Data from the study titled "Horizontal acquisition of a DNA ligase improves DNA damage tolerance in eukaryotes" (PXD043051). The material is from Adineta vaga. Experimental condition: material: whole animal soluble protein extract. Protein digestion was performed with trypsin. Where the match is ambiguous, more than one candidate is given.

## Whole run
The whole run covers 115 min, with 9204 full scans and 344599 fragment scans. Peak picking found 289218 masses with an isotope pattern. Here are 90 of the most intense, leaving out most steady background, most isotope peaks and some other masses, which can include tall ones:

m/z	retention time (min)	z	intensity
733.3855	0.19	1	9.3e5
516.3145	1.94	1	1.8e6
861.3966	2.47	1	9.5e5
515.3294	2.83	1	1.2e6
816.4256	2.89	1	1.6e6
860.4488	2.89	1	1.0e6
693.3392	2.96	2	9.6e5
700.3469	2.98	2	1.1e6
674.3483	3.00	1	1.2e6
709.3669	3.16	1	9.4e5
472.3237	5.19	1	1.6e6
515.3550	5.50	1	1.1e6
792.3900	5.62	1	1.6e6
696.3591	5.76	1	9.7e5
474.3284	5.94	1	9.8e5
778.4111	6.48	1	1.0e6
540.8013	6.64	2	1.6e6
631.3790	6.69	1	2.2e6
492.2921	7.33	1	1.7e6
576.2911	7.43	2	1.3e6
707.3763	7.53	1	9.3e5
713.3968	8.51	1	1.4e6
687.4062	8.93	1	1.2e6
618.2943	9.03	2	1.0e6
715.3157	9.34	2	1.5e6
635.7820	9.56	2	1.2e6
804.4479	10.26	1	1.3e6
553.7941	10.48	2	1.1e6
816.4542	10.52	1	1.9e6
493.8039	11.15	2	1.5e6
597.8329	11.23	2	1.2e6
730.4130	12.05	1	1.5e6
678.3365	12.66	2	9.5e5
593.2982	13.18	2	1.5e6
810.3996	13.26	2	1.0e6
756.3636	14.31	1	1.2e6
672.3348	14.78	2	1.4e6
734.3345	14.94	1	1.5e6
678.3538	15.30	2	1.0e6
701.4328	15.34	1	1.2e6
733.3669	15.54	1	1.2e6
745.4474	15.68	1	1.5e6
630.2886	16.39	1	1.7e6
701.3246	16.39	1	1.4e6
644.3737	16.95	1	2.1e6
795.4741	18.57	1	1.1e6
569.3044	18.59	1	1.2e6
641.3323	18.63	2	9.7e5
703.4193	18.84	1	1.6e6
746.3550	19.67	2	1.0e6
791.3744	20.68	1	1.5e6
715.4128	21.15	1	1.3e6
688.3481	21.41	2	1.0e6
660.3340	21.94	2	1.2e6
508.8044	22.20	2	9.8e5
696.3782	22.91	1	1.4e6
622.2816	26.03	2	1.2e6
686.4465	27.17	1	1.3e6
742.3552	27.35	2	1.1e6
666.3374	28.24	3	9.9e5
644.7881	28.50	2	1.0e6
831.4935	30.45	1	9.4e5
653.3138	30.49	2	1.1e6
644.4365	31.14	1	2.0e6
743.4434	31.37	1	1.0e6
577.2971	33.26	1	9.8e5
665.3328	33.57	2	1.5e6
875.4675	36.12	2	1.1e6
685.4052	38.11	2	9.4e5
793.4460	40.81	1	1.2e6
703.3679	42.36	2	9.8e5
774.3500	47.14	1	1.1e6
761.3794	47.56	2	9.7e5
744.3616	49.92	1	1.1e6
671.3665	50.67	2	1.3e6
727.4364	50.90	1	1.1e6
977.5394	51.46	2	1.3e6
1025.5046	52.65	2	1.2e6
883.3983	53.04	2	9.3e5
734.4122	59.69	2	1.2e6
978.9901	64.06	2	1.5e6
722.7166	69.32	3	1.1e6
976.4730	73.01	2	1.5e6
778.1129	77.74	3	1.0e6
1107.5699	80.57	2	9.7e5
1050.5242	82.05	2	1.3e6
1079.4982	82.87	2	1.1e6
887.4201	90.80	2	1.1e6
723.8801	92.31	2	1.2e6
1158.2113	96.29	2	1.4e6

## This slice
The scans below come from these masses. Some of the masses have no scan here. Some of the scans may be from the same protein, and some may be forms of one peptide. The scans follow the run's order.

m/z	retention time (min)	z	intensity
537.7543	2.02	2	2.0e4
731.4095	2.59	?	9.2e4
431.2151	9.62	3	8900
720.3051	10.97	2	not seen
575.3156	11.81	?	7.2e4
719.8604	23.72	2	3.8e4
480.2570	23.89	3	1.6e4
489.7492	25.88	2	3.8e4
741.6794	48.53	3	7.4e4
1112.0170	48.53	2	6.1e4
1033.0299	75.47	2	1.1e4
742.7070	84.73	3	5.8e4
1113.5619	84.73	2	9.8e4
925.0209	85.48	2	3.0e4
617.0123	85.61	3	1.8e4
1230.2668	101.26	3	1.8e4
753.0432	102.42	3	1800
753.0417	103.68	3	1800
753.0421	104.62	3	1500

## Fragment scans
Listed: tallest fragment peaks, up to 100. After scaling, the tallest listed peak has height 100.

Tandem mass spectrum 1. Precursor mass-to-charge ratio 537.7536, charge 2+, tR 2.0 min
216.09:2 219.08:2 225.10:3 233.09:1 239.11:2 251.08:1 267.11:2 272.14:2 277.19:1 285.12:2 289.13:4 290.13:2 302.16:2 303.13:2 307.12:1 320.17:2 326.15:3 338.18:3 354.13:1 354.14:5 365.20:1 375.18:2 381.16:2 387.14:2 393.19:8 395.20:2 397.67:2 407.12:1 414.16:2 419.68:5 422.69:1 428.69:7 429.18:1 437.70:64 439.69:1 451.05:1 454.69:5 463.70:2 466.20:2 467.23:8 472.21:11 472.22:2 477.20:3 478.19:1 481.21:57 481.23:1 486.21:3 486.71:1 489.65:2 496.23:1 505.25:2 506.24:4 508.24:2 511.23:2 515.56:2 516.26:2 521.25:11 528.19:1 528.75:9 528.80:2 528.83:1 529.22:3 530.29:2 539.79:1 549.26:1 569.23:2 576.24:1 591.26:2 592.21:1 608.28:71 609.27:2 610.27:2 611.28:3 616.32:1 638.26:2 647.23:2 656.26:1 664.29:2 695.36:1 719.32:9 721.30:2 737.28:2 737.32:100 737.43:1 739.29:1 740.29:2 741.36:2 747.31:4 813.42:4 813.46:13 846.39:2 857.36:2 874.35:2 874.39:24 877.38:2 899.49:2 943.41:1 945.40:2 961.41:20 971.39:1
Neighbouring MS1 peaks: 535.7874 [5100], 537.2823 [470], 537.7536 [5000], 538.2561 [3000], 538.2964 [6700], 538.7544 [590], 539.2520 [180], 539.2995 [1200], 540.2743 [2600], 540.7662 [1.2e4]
Rank 1: ISHESQSMR
Chance of being right: 99%
Source protein: a variant or close relative of AAA+ ATPase domain-containing protein (EDS130_LOCUS5966, A0A813U6N2, Adineta ricciae)
Marked peaks:
y6: 737.32
y5: 608.28
y7(2+): 437.70
y8(2+): 481.21
y7: 874.39
y8: 961.41
y8-H2O(2+): 472.21
y4: 521.25
parent-H2O(2+): 528.75
y6-H2O: 719.32
b4: 467.23
y3: 393.19
y7-H2O(2+): 428.69
int. SHE: 354.14
y2-NH3: 289.13
b3: 338.18
int. SH: 225.10
int. SM: 219.08
int. HE: 267.11
y5-NH3: 591.26
int. HE-CO: 239.11
y7-NH3: 857.36
int. SQS: 303.13
b3-H2O: 320.17
int. SQS-H2O: 285.12
y3-H2O: 375.18
y7-NH3(2+): 429.18
y8-H2O: 943.41

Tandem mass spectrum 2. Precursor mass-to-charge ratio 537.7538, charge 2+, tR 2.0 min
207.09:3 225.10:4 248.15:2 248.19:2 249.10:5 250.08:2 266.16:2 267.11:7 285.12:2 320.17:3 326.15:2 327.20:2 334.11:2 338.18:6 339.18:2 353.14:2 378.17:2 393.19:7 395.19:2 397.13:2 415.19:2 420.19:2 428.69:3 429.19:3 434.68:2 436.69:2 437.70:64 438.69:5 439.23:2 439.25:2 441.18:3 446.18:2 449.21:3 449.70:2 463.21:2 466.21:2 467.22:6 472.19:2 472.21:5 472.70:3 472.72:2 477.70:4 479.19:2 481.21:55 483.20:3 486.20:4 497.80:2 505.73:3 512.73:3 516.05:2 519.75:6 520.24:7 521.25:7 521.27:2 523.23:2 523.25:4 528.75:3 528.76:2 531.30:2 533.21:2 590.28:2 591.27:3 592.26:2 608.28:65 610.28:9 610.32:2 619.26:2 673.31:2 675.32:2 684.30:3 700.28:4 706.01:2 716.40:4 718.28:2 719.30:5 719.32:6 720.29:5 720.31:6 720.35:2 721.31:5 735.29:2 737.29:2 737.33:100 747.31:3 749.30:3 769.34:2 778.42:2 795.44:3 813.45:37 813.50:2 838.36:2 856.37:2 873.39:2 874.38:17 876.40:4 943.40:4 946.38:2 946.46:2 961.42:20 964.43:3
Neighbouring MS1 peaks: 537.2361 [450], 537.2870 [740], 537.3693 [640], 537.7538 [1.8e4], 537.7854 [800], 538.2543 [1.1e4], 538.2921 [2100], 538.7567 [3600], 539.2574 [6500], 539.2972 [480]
The same precursor as scan 1 and at about the same time. Shared peaks include that scan's y3, y4, y5, y6, y7, y7(2+), y8 and y8(2+).
Rank 1: ISHESQSMR
Chance of being right: 99%
Source protein: a variant or close relative of AAA+ ATPase domain-containing protein (EDS130_LOCUS5966, A0A813U6N2, Adineta ricciae)
Marked peaks:
y6: 737.33
y5: 608.28
y7(2+): 437.70
y8(2+): 481.21
y8: 961.42
y7: 874.38
int. HE: 267.11
y3: 393.19
y4: 521.25
b3: 338.18
b4: 467.22
y6-H2O: 719.32
y6-NH3: 720.29
y8-H2O(2+): 472.21
int. HE-H2O: 249.10
int. SH: 225.10
y8-H2O: 943.40
b3-H2O: 320.17
parent-H2O(2+): 528.75
y7-H2O(2+): 428.69
y8-NH3(2+): 472.70
b4-H2O: 449.21
y7-NH3(2+): 429.19
a4: 439.23
b7: 769.34
y7-H2O: 856.37
y5-H2O: 590.28

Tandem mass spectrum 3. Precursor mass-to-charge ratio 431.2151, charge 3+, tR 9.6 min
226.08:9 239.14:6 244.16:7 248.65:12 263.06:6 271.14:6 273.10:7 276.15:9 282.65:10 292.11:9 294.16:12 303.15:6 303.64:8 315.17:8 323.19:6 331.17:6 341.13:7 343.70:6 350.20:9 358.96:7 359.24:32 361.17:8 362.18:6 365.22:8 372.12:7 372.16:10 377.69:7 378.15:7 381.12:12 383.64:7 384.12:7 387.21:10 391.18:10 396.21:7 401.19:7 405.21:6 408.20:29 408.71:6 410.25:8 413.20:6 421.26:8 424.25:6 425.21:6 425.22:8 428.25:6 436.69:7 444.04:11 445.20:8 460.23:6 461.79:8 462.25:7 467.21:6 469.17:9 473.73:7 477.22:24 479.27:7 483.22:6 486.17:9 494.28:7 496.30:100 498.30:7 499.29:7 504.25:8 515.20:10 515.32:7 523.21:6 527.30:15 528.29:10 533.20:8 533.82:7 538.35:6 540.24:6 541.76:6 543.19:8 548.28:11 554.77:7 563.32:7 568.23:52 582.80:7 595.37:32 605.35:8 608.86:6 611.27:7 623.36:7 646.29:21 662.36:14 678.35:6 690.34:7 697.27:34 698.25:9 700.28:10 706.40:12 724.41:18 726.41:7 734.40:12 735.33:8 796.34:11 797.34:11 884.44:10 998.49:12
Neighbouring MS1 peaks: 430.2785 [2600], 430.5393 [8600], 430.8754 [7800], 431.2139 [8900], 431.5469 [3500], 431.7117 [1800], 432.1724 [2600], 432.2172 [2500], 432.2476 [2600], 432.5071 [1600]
Rank 1: HGVNC[Carbamidomethyl]EVHALR
Chance of being right: 99%
Source protein: Uncharacterized protein (XAT740_LOCUS26064, A0A814ZRC0, Adineta ricciae)
Marked peaks:
y4: 496.30
b5: 568.23
b6: 697.27
y3: 359.24
y5: 595.37
b4: 408.20
y6: 724.41
y8: 998.49
y6-H2O: 706.40
b3: 294.16
y4(2+): 248.65
b7 13C: 797.34
b7: 796.34
y7: 884.44
b4-NH3: 391.18
b3-H2O: 276.15
int. VHAL: 421.26
y4-NH3: 479.27
a5: 540.24
parent-H2O(3+): 425.21
b8(2+): 467.21

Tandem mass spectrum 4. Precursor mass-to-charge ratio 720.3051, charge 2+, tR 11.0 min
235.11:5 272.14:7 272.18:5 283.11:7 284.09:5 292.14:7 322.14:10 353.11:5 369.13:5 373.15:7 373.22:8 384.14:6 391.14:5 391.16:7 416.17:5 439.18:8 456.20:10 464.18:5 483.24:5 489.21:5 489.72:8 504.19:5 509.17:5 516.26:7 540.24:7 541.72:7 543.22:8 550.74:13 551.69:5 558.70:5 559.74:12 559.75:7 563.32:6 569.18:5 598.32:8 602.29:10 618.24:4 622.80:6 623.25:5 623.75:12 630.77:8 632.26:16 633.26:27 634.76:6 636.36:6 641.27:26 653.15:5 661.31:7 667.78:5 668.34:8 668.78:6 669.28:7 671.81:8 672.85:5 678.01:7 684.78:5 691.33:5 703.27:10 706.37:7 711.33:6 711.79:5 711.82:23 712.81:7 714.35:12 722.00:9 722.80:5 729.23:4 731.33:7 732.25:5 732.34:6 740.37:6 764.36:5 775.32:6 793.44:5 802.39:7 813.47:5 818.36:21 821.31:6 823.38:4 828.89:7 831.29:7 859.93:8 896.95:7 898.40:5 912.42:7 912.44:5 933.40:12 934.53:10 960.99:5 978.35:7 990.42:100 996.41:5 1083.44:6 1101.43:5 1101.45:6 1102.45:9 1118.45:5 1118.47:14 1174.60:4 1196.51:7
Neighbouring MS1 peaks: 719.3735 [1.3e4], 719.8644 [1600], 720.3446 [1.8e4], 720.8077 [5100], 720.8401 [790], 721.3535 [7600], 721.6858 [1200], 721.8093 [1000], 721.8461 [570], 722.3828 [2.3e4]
Rank 1: SAYQGDSEDNTPR
Chance of being right: 99%
Source protein: Uncharacterized protein (XAT740_LOCUS26064, A0A814ZRC0, Adineta ricciae)
Marked peaks:
y9: 990.42
y11(2+): 641.27
y7: 818.36
y11-H2O(2+): 632.26
y10: 1118.47
y10-H2O(2+): 550.74
y10(2+): 559.74
y8: 933.40
y5: 602.29
b3: 322.14
y3: 373.22
y6: 731.33
y10-NH3: 1101.45
b8-NH3: 821.31
y2: 272.18
y12-H2O(2+): 667.78
parent-NH3(2+): 711.79
int. YQGD: 464.18
b5-H2O: 489.21

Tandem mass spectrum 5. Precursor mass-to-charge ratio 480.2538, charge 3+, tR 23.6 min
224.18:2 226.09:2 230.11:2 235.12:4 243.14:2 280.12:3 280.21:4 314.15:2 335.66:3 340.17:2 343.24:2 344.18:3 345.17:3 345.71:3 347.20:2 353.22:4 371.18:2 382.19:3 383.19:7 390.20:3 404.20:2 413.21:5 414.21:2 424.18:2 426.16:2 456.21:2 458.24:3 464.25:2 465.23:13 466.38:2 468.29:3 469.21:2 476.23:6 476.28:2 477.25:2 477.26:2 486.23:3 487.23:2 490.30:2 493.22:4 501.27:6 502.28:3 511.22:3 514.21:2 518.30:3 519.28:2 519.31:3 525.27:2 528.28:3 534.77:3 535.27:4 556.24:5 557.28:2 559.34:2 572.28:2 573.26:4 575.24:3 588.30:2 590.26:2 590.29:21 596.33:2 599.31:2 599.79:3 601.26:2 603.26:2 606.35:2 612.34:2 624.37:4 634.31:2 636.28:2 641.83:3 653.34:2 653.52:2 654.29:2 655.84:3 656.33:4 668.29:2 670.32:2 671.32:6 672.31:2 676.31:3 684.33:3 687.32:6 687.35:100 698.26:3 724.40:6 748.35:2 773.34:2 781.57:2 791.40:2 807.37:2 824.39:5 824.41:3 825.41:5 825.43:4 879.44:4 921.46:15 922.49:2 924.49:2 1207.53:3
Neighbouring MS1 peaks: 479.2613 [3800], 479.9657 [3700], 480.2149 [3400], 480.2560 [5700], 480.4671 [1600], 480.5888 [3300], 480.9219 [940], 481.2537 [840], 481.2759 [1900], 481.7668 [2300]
Rank 1: KIEFPHPNETAR
Chance of being right: 99%
Source protein: AAA+ ATPase domain-containing protein (EDS130_LOCUS5966, A0A813U6N2, Adineta ricciae)
Marked peaks:
y6: 687.35
y5: 590.29
y8: 921.46
b4-NH3: 501.27
y5-NH3: 573.26
y11(2+) 13C: 656.33
int. PH: 235.12
b3-H2O: 353.22
y11(2+): 655.84
y6(2+): 344.18
int. PHPNET: 676.31
y6-NH3(2+): 335.66
int. IEF: 390.20
y4-H2O: 458.24
b4: 518.30
y9(2+): 534.77
int. FPH: 382.19
b2-H2O: 224.18
int. IE: 243.14
b10-H2O(2+): 588.30
y6-NH3: 670.32
y4-NH3(2+): 230.11
y3: 347.20
y5-H2O: 572.28
a4: 490.30

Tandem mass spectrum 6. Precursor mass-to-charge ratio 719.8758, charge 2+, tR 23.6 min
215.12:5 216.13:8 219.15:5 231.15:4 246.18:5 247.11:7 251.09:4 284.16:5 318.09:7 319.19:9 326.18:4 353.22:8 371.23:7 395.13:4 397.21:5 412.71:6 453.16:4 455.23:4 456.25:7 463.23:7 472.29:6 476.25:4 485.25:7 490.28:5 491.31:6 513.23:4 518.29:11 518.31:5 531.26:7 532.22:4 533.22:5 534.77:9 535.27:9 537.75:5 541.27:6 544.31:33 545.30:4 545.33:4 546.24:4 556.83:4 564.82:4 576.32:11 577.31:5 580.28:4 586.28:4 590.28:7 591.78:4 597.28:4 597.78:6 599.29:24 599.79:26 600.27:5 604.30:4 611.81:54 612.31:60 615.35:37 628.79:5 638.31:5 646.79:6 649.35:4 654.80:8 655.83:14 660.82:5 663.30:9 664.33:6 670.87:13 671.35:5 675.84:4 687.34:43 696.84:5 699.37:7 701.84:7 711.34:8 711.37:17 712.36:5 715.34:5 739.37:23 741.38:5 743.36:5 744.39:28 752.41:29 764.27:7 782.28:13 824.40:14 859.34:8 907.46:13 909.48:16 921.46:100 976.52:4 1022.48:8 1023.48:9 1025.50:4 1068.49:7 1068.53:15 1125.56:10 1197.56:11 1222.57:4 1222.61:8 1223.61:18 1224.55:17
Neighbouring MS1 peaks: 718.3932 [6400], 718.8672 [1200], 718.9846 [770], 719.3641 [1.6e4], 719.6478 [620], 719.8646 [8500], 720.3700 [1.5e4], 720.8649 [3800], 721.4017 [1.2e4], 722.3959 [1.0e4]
The same neutral mass as scan 5, at another charge and at about the same time. Shared peaks include that scan's b4, y5, y6, y8, y9(2+) and y11(2+).
Rank 1: KIEFPHPNETAR
Chance of being right: 99%
Source protein: AAA+ ATPase domain-containing protein (EDS130_LOCUS5966, A0A813U6N2, Adineta ricciae)
Marked peaks:
y8: 921.46
y6: 687.34
b5: 615.35
b6: 752.41
y10(2+): 599.29
parent-NH3(2+): 711.37
y9: 1068.53
y7: 824.40
y11(2+): 655.83
y10: 1197.56
b4: 518.29
y9(2+) 13C: 535.27
y9(2+): 534.77
b3-H2O: 353.22
b3: 371.23
y5: 590.28
y7(2+): 412.71
int. PNETA: 513.23
y4: 476.25

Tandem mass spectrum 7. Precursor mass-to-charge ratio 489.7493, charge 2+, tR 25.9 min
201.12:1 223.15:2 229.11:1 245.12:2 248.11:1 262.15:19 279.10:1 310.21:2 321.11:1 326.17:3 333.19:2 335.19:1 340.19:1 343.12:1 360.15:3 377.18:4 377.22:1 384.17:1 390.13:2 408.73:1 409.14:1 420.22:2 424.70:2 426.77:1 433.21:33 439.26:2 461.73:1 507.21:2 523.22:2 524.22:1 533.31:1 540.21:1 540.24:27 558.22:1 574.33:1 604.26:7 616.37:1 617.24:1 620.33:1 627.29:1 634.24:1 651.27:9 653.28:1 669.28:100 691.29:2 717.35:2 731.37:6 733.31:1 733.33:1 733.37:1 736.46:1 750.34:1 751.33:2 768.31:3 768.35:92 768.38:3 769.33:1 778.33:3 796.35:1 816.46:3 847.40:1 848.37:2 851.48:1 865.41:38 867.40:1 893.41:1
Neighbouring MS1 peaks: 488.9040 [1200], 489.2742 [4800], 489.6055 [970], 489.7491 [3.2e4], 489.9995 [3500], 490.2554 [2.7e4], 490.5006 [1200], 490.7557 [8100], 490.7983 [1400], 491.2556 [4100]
Rank 1: LPVEYDSR
Chance of being right: 99%
Source protein: AAA+ ATPase domain-containing protein (EDS130_LOCUS5966, A0A813U6N2, Adineta ricciae)
Marked peaks:
y5: 669.28
y6: 768.35
y7: 865.41
y7(2+): 433.21
y4: 540.24
y2: 262.15
y5-H2O: 651.27
int. PVEYD: 604.26
y3: 377.18
y3-NH3: 360.15
int. PVE: 326.17
b4: 439.26
int. PVEYDS: 691.29
y6-NH3: 751.33
y7-NH3: 848.37
int. VEYD: 507.21
b3: 310.21
b6: 717.35
y4-NH3: 523.22
y6-H2O: 750.34
y7-H2O: 847.40
int. YD: 279.10

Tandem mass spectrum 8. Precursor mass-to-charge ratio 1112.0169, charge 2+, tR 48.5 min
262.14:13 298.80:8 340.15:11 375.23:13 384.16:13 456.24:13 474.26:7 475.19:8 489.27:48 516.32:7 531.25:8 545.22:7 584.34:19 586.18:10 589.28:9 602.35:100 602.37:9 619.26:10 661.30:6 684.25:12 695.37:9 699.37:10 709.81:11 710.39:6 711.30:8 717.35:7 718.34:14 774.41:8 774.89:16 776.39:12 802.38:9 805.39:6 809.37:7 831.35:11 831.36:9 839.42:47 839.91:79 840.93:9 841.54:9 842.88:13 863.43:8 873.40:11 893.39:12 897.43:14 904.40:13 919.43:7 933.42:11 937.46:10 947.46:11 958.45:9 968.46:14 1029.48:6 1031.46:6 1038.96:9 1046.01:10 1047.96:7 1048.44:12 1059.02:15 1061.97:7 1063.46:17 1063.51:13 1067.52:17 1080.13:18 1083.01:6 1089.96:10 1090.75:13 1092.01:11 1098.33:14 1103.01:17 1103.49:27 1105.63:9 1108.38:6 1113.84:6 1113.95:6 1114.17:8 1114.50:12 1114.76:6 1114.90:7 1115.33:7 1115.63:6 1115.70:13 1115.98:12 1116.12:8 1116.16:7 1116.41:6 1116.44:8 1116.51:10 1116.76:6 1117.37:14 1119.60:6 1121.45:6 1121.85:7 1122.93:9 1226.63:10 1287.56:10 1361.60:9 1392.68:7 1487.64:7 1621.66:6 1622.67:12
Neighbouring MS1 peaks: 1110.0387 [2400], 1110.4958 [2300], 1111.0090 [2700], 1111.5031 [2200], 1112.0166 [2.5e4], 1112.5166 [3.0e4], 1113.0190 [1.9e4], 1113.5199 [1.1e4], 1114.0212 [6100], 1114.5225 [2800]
Rank 1: AMEVDERPTEQYGDIGGLDK
Chance of being right: 99%
Source protein: AAA+ ATPase domain-containing protein (EDS130_LOCUS5966, A0A813U6N2, Adineta ricciae)
Marked peaks:
y6: 602.35
y15(2+) 13C: 839.91
y5: 489.27
y15(2+): 839.42
parent-NH3(2+): 1103.49
y6-H2O: 584.34
parent-H2O(2+): 1103.01
y14(2+): 774.89
y2: 262.14
y3: 375.23
y7-H2O: 699.37
y9: 937.46
y11-NH3(2+): 589.28
b7: 831.36
b19(2+): 1038.96
y8: 774.41
y13: 1392.68
b14: 1621.66
b9: 1029.48

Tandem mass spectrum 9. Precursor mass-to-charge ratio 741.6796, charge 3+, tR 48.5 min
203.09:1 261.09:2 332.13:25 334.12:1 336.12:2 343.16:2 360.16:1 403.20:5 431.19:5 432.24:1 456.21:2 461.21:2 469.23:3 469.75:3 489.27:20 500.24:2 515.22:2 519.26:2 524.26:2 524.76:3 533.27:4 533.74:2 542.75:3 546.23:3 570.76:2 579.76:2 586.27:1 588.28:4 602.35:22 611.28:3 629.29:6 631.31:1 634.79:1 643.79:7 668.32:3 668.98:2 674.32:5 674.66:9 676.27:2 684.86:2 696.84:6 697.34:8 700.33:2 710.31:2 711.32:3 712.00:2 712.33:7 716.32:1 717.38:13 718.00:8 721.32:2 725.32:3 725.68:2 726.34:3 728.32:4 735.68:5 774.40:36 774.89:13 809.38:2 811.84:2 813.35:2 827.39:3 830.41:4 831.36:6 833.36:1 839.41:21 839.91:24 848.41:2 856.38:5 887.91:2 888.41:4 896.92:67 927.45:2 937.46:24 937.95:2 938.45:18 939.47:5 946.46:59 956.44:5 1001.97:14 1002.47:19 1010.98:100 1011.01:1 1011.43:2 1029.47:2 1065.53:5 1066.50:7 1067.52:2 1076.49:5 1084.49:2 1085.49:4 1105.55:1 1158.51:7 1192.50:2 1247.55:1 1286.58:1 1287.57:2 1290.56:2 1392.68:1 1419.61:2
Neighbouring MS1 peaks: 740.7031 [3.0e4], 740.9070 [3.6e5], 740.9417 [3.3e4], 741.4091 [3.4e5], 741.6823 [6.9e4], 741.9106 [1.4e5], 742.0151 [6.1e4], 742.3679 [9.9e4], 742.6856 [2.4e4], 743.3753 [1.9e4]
The same neutral mass as scan 8, in a different charge state and at about the same time. Shared peaks include scan 8's b9, y5, y6, y8, y9, y13, y14(2+) and y15(2+).
Rank 1: AMEVDERPTEQYGDIGGLDK
Chance of being right: 99%
Source protein: AAA+ ATPase domain-containing protein (EDS130_LOCUS5966, A0A813U6N2, Adineta ricciae)
Marked peaks:
y18(2+): 1010.98
y16(2+): 896.92
y17(2+): 946.46
y8: 774.40
b3: 332.13
y9: 937.46
y15(2+) 13C: 839.91
y6: 602.35
y15(2+): 839.41
y5: 489.27
y18-NH3(2+): 1002.47
y18-H2O(2+): 1001.97
y14(2+): 774.89
y7: 717.38
y18(3+) 13C: 674.66
y19(3+): 718.00
y13(2+) 13C: 697.34
b11(2+): 643.79
b10: 1158.51
b7: 831.36
y13(2+): 696.84
b4: 431.19
y19(2+): 1076.49
y10: 1065.53
a4: 403.20
y18(3+): 674.32
parent-H2O(3+): 735.68
y16-NH3(2+): 888.41
y15-H2O(2+): 830.41
y10(2+): 533.27
b5: 546.23
y9(2+): 469.23
b12(2+): 725.32
y10-NH3(2+): 524.76
int. ME: 261.09
b10(2+): 579.76
y17-NH3(2+): 937.95
int. YGD: 336.12
y16-H2O(2+): 887.91
int. VDER: 500.24
b10-H2O(2+): 570.76
int. PTEQ: 456.21
int. GDIG: 343.16
b7-H2O: 813.35
y10-H2O(2+): 524.26
b9: 1029.47
y4: 432.24
b2: 203.09
b12-H2O(2+): 716.32
b11: 1286.58
b11-H2O(2+): 634.79
y13: 1392.68
int. MEV: 360.16
y17(3+): 631.31

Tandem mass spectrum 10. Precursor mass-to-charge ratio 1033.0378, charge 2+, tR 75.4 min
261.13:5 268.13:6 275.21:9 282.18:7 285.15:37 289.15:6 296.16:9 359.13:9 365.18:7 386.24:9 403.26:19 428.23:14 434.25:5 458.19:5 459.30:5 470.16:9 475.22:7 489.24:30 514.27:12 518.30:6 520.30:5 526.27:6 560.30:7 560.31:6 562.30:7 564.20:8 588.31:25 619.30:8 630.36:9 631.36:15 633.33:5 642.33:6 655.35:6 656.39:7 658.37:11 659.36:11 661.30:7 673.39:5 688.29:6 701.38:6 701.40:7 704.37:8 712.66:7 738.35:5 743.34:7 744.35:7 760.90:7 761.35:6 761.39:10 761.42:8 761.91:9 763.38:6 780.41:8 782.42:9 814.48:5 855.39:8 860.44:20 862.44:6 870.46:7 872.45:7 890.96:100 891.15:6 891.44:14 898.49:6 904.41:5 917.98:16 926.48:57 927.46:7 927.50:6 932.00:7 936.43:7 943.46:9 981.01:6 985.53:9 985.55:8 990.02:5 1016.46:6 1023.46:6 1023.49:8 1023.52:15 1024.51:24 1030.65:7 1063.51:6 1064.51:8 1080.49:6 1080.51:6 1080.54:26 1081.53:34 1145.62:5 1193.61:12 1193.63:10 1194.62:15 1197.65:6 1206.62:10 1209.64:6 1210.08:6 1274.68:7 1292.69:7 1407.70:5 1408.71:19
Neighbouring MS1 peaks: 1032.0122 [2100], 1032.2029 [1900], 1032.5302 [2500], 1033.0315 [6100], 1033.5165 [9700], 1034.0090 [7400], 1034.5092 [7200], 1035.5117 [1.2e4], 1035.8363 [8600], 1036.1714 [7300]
Rank 1: NVAPYLDVLGYVENDQKK
Chance of being right: 99%
Source protein: Uncharacterized protein (XAT740_LOCUS26064, A0A814ZRC0, Adineta ricciae)
Marked peaks:
y15(2+): 890.96
y16(2+): 926.48
b3: 285.15
y9: 1080.54
y10-H2O(2+): 588.31
parent-NH3(2+): 1024.51
y7: 860.44
y3: 403.26
y16-NH3(2+): 917.98
y8: 1023.52
y10 13C: 1194.62
y10: 1193.61
b6: 658.37
y6: 761.39
a6: 630.36
y3-NH3: 386.24
y2: 275.21
b9: 985.53
y12(2+): 704.37
y11-H2O: 1274.68
y13(2+): 760.90
b8: 872.45
y11: 1292.69
b4-NH3: 365.18
y6-NH3: 744.35
b3-NH3: 268.13
y9-NH3: 1063.51
y4: 518.30
int. VEND: 458.19
y12: 1407.70
int. PY: 261.13

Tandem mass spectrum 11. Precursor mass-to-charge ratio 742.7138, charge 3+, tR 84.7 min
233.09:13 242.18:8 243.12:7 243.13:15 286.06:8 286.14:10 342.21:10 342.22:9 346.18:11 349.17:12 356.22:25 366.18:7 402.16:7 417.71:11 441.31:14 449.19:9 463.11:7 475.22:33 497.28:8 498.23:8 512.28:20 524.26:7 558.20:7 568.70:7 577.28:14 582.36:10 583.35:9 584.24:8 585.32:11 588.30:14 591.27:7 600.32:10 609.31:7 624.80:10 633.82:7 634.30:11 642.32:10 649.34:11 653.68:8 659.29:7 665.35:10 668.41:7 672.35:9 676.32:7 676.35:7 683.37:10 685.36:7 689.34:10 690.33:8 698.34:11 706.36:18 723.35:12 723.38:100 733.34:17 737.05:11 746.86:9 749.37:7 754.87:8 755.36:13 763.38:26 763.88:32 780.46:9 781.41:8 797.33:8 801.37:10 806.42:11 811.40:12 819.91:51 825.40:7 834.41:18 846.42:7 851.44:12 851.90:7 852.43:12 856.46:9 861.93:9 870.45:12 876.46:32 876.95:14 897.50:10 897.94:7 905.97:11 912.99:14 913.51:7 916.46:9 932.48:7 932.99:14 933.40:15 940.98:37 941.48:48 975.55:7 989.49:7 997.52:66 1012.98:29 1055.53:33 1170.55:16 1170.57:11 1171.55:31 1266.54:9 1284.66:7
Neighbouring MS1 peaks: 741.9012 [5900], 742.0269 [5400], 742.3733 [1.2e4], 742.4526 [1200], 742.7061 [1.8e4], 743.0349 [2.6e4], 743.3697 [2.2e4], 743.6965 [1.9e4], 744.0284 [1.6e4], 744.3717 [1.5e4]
Rank 1: TMLELLNQLDGFQPNHDIK
Chance of being right: 99%
Source protein: AAA+ ATPase domain-containing protein (EDS130_LOCUS5966, A0A813U6N2, Adineta ricciae)
Marked peaks:
y6: 723.38
y17(2+): 997.52
y14(2+): 819.91
y16(2+) 13C: 941.48
y16(2+): 940.98
b4: 475.22
y9: 1055.53
y13(2+) 13C: 763.88
y15(2+): 876.46
y13(2+): 763.38
int. LEL: 356.22
y4: 512.28
y7-NH3: 834.41
y12(2+): 706.36
y10: 1170.55
int. LE: 243.13
b5: 588.30
y10-NH3(2+): 577.28
y16-NH3(2+) 13C: 932.99
y13-NH3(2+) 13C: 755.36
b2: 233.09
int. PNH: 349.17
y7: 851.44
y14-NH3(2+): 811.40
b3: 346.18
y7-NH3(2+): 417.71
int. LDG: 286.14
b6-H2O: 683.37
y11(2+): 642.32
y17(3+): 665.35
y13-NH3(2+): 754.87
y5-NH3: 609.31
int. HDI: 366.18
y11-NH3(2+): 633.82
y16-NH3(2+): 932.48

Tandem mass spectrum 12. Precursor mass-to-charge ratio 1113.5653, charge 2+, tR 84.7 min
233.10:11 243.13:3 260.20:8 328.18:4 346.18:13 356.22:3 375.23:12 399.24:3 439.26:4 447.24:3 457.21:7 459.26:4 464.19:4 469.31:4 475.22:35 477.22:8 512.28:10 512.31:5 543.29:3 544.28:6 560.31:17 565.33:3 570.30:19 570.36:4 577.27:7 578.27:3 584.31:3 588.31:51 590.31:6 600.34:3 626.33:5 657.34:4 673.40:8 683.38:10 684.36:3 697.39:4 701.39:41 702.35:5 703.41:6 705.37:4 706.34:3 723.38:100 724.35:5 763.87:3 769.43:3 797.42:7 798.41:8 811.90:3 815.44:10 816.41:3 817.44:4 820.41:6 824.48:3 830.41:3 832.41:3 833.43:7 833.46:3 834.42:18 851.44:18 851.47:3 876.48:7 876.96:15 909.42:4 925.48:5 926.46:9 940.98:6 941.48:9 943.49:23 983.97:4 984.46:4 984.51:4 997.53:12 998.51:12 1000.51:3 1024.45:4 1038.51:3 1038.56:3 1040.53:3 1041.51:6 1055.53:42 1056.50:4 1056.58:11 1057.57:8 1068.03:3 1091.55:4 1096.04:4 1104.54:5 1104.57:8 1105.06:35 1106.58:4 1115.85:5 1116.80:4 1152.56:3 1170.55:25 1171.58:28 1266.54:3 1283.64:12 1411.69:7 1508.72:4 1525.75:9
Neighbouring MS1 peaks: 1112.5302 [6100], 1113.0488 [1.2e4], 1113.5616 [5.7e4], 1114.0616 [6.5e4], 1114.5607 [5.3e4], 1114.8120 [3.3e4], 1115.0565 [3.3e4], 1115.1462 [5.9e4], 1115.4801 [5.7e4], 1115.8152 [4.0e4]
Same neutral mass as scan 11, in a different charge state and at about the same time. Recurring here: scan 11's y4, y6, y7, y9, y10, y12(2+), y16(2+) and y17(2+).
Rank 1: TMLELLNQLDGFQPNHDIK
Chance of being right: 99%
Source protein: AAA+ ATPase domain-containing protein (EDS130_LOCUS5966, A0A813U6N2, Adineta ricciae)
Marked peaks:
y6: 723.38
b5: 588.31
y9: 1055.53
b6: 701.39
b4: 475.22
parent-NH3(2+): 1105.06
y10: 1170.55
b8: 943.49
b5-H2O: 570.30
y7-NH3: 834.42
y7: 851.44
a5: 560.31
b3: 346.18
y3: 375.23
y17(2+): 997.53
y8: 998.51
y11: 1283.64
b2: 233.10
b9: 1056.58
y4: 512.28
b6-H2O: 683.38
b7: 815.44
b16(2+): 926.46
y16(2+) 13C: 941.48
y13: 1525.75
a6: 673.40
b7-NH3: 798.41
int. QPNH: 477.22
y2: 260.20
parent-H2O(2+): 1104.57
y12: 1411.69
y7-H2O: 833.43
y10-NH3(2+): 577.27
b4-H2O: 457.21
b7-H2O: 797.42
y16(2+): 940.98
y5: 626.33
b8-H2O: 925.48
int. PNHD: 464.19
y6-H2O: 705.37
int. LELL: 469.31
b17(2+): 983.97
y13-NH3: 1508.72
y9-NH3: 1038.51
b18(2+): 1040.53
int. LEL: 356.22
y12(2+): 706.34
b9-H2O: 1038.56
y10-H2O: 1152.56

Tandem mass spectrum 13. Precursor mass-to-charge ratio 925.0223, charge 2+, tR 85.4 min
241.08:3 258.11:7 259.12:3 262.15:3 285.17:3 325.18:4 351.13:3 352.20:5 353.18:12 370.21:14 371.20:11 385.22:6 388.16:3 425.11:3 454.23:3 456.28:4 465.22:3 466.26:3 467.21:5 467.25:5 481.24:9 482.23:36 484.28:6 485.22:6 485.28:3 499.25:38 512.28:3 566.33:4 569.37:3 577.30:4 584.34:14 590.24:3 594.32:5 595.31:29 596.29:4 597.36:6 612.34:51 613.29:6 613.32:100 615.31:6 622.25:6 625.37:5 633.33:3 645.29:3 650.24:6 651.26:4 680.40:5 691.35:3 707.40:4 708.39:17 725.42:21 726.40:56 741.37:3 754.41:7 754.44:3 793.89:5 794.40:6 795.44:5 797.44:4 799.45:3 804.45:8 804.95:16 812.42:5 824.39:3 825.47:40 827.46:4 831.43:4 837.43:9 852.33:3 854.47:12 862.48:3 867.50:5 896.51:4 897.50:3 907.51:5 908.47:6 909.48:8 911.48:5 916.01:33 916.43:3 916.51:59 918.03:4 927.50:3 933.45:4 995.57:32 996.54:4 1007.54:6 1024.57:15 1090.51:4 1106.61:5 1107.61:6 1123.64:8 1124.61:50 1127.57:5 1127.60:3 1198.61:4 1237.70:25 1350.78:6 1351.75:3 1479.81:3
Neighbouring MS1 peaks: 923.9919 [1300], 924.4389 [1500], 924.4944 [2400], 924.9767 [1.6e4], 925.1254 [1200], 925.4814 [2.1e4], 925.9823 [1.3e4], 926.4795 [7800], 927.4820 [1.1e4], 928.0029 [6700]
Rank 1: QIQELIEAVVLPMTHK
Chance of being right: 99%
Source protein: AAA+ ATPase domain-containing protein (EDS130_LOCUS5966, A0A813U6N2, Adineta ricciae)
Marked peaks:
y5: 613.32
parent-NH3(2+): 916.51
y6: 726.40
b5: 612.34
y10: 1124.61
y7: 825.47
b4: 499.25
b4-NH3: 482.23
parent-H2O(2+): 916.01
y9: 995.57
b5-NH3: 595.31
y11: 1237.70
b6: 725.42
b6-NH3: 708.39
b9: 1024.57
a5: 584.34
b3: 370.21
b3-NH3: 353.18
b7: 854.47
int. IQE: 371.20
b4-H2O: 481.24
b7-NH3: 837.43
b10: 1123.64
y14(2+): 804.45
int. QE: 258.11
b9-NH3: 1007.54
y12: 1350.78
y3: 385.22
b10-NH3 13C: 1107.61
b8-NH3: 908.47
y14-H2O(2+): 795.44
b3-H2O: 352.20
b5-H2O: 594.32
int. PMTH: 467.21
b10-NH3: 1106.61
b6-H2O: 707.40

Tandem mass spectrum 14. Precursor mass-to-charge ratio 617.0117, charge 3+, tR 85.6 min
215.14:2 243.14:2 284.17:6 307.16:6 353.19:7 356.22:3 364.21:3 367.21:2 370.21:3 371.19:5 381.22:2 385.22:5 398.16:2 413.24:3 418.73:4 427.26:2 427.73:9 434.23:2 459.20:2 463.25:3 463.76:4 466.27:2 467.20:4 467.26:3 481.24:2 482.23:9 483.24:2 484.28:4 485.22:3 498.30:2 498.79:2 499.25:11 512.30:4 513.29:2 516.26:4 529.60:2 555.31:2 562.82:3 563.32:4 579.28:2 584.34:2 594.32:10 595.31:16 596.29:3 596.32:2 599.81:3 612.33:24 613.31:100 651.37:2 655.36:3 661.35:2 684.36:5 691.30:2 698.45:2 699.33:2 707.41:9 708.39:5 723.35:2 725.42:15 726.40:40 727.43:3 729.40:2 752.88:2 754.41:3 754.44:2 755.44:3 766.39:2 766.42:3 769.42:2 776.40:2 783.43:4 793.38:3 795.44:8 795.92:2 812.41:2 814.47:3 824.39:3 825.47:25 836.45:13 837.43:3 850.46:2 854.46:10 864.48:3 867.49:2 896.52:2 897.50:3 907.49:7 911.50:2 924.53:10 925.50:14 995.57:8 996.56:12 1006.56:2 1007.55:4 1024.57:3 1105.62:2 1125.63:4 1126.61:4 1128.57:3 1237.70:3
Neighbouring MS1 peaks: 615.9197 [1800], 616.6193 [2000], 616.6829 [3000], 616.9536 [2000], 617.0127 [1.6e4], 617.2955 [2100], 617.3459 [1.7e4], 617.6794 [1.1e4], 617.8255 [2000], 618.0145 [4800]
The same neutral mass as scan 13, in a different charge state and at about the same time. The peaks in common include scan 13's b7, b9, y3, y5, y6, y7, y9 and y11.
Rank 1: QIQELIEAVVLPMTHK
Chance of being right: 99%
Source protein: AAA+ ATPase domain-containing protein (EDS130_LOCUS5966, A0A813U6N2, Adineta ricciae)
Marked peaks:
y5: 613.31
y6: 726.40
y7: 825.47
b5: 612.33
b5-NH3: 595.31
b6: 725.42
b8: 925.50
b7-H2O: 836.45
b4: 499.25
y8: 924.53
b5-H2O: 594.32
b7: 854.46
b6-H2O: 707.41
b4-NH3: 482.23
y14-H2O(2+): 795.44
y9: 995.57
b3-NH3: 353.19
b8-H2O: 907.49
y5(2+): 307.16
y2: 284.17
y3: 385.22
b6-NH3: 708.39
int. IQE: 371.19
int. PMTH: 467.20
int. IQEL: 484.28
y4: 516.26
b9-NH3: 1007.55
b7-NH3: 837.43
int. ELI: 356.22
b3: 370.21
y7(2+): 413.24
b9: 1024.57
y11: 1237.70
a8: 897.50
y5-NH3: 596.29
a5: 584.34
int. LIEA: 427.26
int. EL-CO: 215.14
y3-H2O: 367.21
b9-H2O: 1006.56
b10-H2O: 1105.62
int. EL: 243.14
b4-H2O: 481.24
y9(2+): 498.30

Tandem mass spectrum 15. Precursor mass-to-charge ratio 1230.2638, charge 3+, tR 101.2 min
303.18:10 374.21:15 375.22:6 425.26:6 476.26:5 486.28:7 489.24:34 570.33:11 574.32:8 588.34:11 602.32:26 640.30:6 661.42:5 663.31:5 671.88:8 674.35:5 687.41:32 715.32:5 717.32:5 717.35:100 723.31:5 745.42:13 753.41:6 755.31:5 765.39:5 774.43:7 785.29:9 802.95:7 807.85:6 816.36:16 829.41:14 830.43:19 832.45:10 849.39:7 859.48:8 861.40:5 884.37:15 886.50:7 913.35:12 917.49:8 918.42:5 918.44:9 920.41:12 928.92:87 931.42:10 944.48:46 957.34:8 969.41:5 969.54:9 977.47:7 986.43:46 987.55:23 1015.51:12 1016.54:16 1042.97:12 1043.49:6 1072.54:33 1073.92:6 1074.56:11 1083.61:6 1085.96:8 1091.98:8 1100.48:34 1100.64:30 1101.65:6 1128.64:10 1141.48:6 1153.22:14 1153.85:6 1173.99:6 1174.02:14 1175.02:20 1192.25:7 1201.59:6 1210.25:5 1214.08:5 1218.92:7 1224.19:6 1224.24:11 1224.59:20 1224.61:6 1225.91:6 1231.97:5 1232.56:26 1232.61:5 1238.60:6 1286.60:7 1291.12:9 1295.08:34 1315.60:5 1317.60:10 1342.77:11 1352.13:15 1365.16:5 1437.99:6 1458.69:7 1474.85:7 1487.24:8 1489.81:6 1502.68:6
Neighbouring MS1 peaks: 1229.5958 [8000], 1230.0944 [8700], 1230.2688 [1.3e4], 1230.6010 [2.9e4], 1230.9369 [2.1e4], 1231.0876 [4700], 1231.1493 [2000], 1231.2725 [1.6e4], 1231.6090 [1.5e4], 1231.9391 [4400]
Rank 1: TLPYLVSNVIELFDLDPQGEEDEGANIDLDAQR
Chance of being right: 99%
Source protein: AAA+ ATPase domain-containing protein (EDS130_LOCUS5966, A0A813U6N2, Adineta ricciae)
Marked peaks:
y6: 717.35
y17(2+): 928.92
y18(2+): 986.43
y8: 944.48
y20(2+): 1100.48
y4: 489.24
y23(2+): 1295.08
y10: 1072.54
b6: 687.41
b10: 1100.64
y5: 602.32
b9: 987.55
parent-NH3(3+): 1224.59
y7: 830.43
y15(2+): 816.36
y3: 374.21
y21(2+): 1174.02
y19(2+): 1042.97
y17-NH3(2+): 920.41
y9: 1015.51
b5: 588.34
b12: 1342.77
b5-H2O: 570.33
y2: 303.18
b9-H2O: 969.54
y20-NH3(2+): 1091.98
b7: 774.43
y15-NH3(2+): 807.85
y11: 1201.59
b10-NH3: 1083.61
b13: 1489.81
int. PYLVSN: 674.35

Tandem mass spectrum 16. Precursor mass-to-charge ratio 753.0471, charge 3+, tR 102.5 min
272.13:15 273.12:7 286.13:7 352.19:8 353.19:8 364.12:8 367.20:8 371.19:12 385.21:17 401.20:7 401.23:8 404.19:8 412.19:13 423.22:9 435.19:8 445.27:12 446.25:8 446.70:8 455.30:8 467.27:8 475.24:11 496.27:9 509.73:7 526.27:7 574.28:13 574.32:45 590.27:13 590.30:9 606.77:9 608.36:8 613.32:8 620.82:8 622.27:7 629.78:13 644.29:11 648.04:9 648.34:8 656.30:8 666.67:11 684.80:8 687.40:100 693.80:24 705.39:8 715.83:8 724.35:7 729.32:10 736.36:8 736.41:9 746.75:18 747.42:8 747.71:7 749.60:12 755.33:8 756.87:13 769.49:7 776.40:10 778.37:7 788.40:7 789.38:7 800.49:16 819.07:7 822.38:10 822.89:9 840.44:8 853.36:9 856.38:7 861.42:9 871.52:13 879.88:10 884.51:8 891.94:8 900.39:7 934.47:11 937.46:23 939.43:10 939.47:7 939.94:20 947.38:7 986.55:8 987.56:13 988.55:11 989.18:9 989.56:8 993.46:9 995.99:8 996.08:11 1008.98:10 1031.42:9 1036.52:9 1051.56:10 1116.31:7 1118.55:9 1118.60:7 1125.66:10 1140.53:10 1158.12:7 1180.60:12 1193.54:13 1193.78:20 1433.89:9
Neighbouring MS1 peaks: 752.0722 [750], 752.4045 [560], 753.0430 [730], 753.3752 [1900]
Rank 1: GAIEVQHED[Methyl]FMDAILEVQAK
Chance of being right: 15%
Runners-up: GAIE[Methyl]VQHEDFMDAILEVQAK 15%; GAIEVQHE[Methyl]DFMDAILEVQAK 10%
Same sequence; the site is what is uncertain.
Source protein: AAA+ ATPase domain-containing protein (EDS130_LOCUS5966, A0A813U6N2, Adineta ricciae), if the peptide is right
Marked peaks, taking the likeliest candidate:
y6: 687.40
y5: 574.32
b12(2+): 693.80
y7: 800.49
y8: 871.52
b4: 371.19
y4: 445.27
b10: 1140.53
b13(2+): 729.32
b9: 993.46
b12-H2O(2+): 684.80
y9: 986.55
b4-H2O: 353.19

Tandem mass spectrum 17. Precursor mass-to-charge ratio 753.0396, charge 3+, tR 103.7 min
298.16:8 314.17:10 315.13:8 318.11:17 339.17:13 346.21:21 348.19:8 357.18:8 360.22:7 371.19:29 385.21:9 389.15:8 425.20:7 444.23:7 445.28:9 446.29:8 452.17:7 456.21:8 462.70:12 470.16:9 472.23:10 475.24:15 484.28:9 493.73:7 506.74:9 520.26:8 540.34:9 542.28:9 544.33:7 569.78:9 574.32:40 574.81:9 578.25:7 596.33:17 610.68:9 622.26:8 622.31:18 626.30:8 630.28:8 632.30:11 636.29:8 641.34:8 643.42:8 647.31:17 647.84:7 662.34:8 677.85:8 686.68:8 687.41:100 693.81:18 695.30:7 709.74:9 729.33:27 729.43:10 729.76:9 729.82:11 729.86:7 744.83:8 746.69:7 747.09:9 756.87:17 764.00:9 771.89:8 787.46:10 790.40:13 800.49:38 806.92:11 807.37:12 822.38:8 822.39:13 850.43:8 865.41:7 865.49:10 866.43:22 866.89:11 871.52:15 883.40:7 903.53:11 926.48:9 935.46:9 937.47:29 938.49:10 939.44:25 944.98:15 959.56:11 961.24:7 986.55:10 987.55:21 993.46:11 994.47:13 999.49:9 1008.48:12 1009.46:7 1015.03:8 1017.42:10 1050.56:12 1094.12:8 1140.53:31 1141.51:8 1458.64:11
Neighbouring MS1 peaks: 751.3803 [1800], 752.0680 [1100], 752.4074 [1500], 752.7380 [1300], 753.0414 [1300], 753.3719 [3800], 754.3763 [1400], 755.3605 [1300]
Rank 1: GAIEVQHED[Methyl]FMDAILEVQAK
Chance of being right: 35%
Runners-up: GAIE[Methyl]VQHEDFMDAILEVQAK 25%; GAIEVQHE[Methyl]DFMDAILEVQAK 20%
Same sequence; the site is what is uncertain.
Source protein: AAA+ ATPase domain-containing protein (EDS130_LOCUS5966, A0A813U6N2, Adineta ricciae)
Marked peaks, taking the likeliest candidate:
y6: 687.41
y5: 574.32
y7: 800.49
b10: 1140.53
b4: 371.19
b13(2+): 729.33
y3: 346.21
b12(2+): 693.81
int. MDA: 318.11
y8: 871.52
b9 13C: 994.47
y17(2+): 1008.48
b9: 993.46
int. AIE: 314.17
y9: 986.55
y4: 445.28
y17-H2O(2+): 999.49
y16-NH3(2+): 935.46
int. EVQ: 357.18
b11(2+): 636.29

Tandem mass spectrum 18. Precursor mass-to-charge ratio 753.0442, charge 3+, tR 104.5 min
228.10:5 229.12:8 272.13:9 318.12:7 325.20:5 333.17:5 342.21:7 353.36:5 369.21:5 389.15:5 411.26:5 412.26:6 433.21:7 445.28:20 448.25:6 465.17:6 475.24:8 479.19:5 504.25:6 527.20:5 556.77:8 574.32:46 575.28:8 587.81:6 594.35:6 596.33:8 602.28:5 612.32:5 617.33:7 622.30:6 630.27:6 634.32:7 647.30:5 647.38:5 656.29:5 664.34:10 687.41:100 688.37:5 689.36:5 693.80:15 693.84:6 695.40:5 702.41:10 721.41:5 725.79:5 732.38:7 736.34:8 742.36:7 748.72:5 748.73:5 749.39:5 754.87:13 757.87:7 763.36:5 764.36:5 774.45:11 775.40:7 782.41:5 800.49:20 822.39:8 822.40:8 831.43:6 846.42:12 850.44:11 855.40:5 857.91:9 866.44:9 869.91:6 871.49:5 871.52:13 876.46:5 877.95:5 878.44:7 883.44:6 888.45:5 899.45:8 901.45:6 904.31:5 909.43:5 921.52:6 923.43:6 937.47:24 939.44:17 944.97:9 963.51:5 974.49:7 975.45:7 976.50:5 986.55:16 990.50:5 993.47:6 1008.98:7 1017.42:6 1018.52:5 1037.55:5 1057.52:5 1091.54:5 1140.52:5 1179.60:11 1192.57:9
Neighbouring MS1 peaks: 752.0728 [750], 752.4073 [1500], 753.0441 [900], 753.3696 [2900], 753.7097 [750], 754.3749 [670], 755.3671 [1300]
Rank 1: GAIE[Methyl]VQHEDFMDAILEVQAK
Chance of being right: 65%
Runners-up: GAIEVQHE[Methyl]DFMDAILEVQAK 10%
Same sequence; the site is what is uncertain.
Source protein: AAA+ ATPase domain-containing protein (EDS130_LOCUS5966, A0A813U6N2, Adineta ricciae), if the peptide is right
Marked peaks, taking the likeliest candidate:
y6: 687.41
y5: 574.32
y7: 800.49
y4: 445.28
y9: 986.55
b12(2+): 693.80
y8: 871.52
y13(2+): 754.87
a8: 850.44
b9-H2O: 975.45
b8: 878.44
b9: 993.47
b7: 749.39
b10: 1140.52
y19-H2O(2+): 1091.54

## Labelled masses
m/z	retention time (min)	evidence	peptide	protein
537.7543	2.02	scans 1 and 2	ISHESQSMR	a variant or close relative of AAA+ ATPase domain-containing protein (A0A813U6N2)
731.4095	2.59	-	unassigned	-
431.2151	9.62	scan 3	HGVNC[Carbamidomethyl]EVHALR	Uncharacterized protein (A0A814ZRC0)
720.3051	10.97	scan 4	SAYQGDSEDNTPR	Uncharacterized protein (A0A814ZRC0)
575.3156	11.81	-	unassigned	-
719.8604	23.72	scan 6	KIEFPHPNETAR	AAA+ ATPase domain-containing protein (A0A813U6N2)
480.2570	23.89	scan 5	KIEFPHPNETAR	AAA+ ATPase domain-containing protein (A0A813U6N2)
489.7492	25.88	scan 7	LPVEYDSR	AAA+ ATPase domain-containing protein (A0A813U6N2)
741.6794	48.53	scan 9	AMEVDERPTEQYGDIGGLDK	AAA+ ATPase domain-containing protein (A0A813U6N2)
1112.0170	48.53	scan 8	AMEVDERPTEQYGDIGGLDK	AAA+ ATPase domain-containing protein (A0A813U6N2)
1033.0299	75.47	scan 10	NVAPYLDVLGYVENDQKK	Uncharacterized protein (A0A814ZRC0)
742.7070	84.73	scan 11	TMLELLNQLDGFQPNHDIK	AAA+ ATPase domain-containing protein (A0A813U6N2)
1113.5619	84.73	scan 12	TMLELLNQLDGFQPNHDIK	AAA+ ATPase domain-containing protein (A0A813U6N2)
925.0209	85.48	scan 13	QIQELIEAVVLPMTHK	AAA+ ATPase domain-containing protein (A0A813U6N2)
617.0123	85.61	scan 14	QIQELIEAVVLPMTHK	AAA+ ATPase domain-containing protein (A0A813U6N2)
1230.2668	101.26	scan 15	TLPYLVSNVIELFDLDPQGEEDEGANIDLDAQR	AAA+ ATPase domain-containing protein (A0A813U6N2)
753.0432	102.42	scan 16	GAIEVQHED[Methyl]FMDAILEVQAK (only a guess)	AAA+ ATPase domain-containing protein (A0A813U6N2), if the peptide is right
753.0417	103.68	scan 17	GAIEVQHED[Methyl]FMDAILEVQAK (site uncertain)	AAA+ ATPase domain-containing protein (A0A813U6N2)
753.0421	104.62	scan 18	GAIE[Methyl]VQHEDFMDAILEVQAK (uncertain)	AAA+ ATPase domain-containing protein (A0A813U6N2), if the peptide is right

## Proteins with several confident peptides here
- Scans 1, 2, 5, 6, 7, 8, 9, 11, 12, 13, 14, 15 and 17: 8 peptides of AAA+ ATPase domain-containing protein (EDS130_LOCUS5966, A0A813U6N2, Adineta ricciae) or of its close relatives. Scans 16 and 18 may belong here too.
- Scans 3, 4 and 10: 3 peptides of Uncharacterized protein (XAT740_LOCUS26064, A0A814ZRC0, Adineta ricciae). These scans cover residues 750-762 and 2671-2699 of its 3017 residues.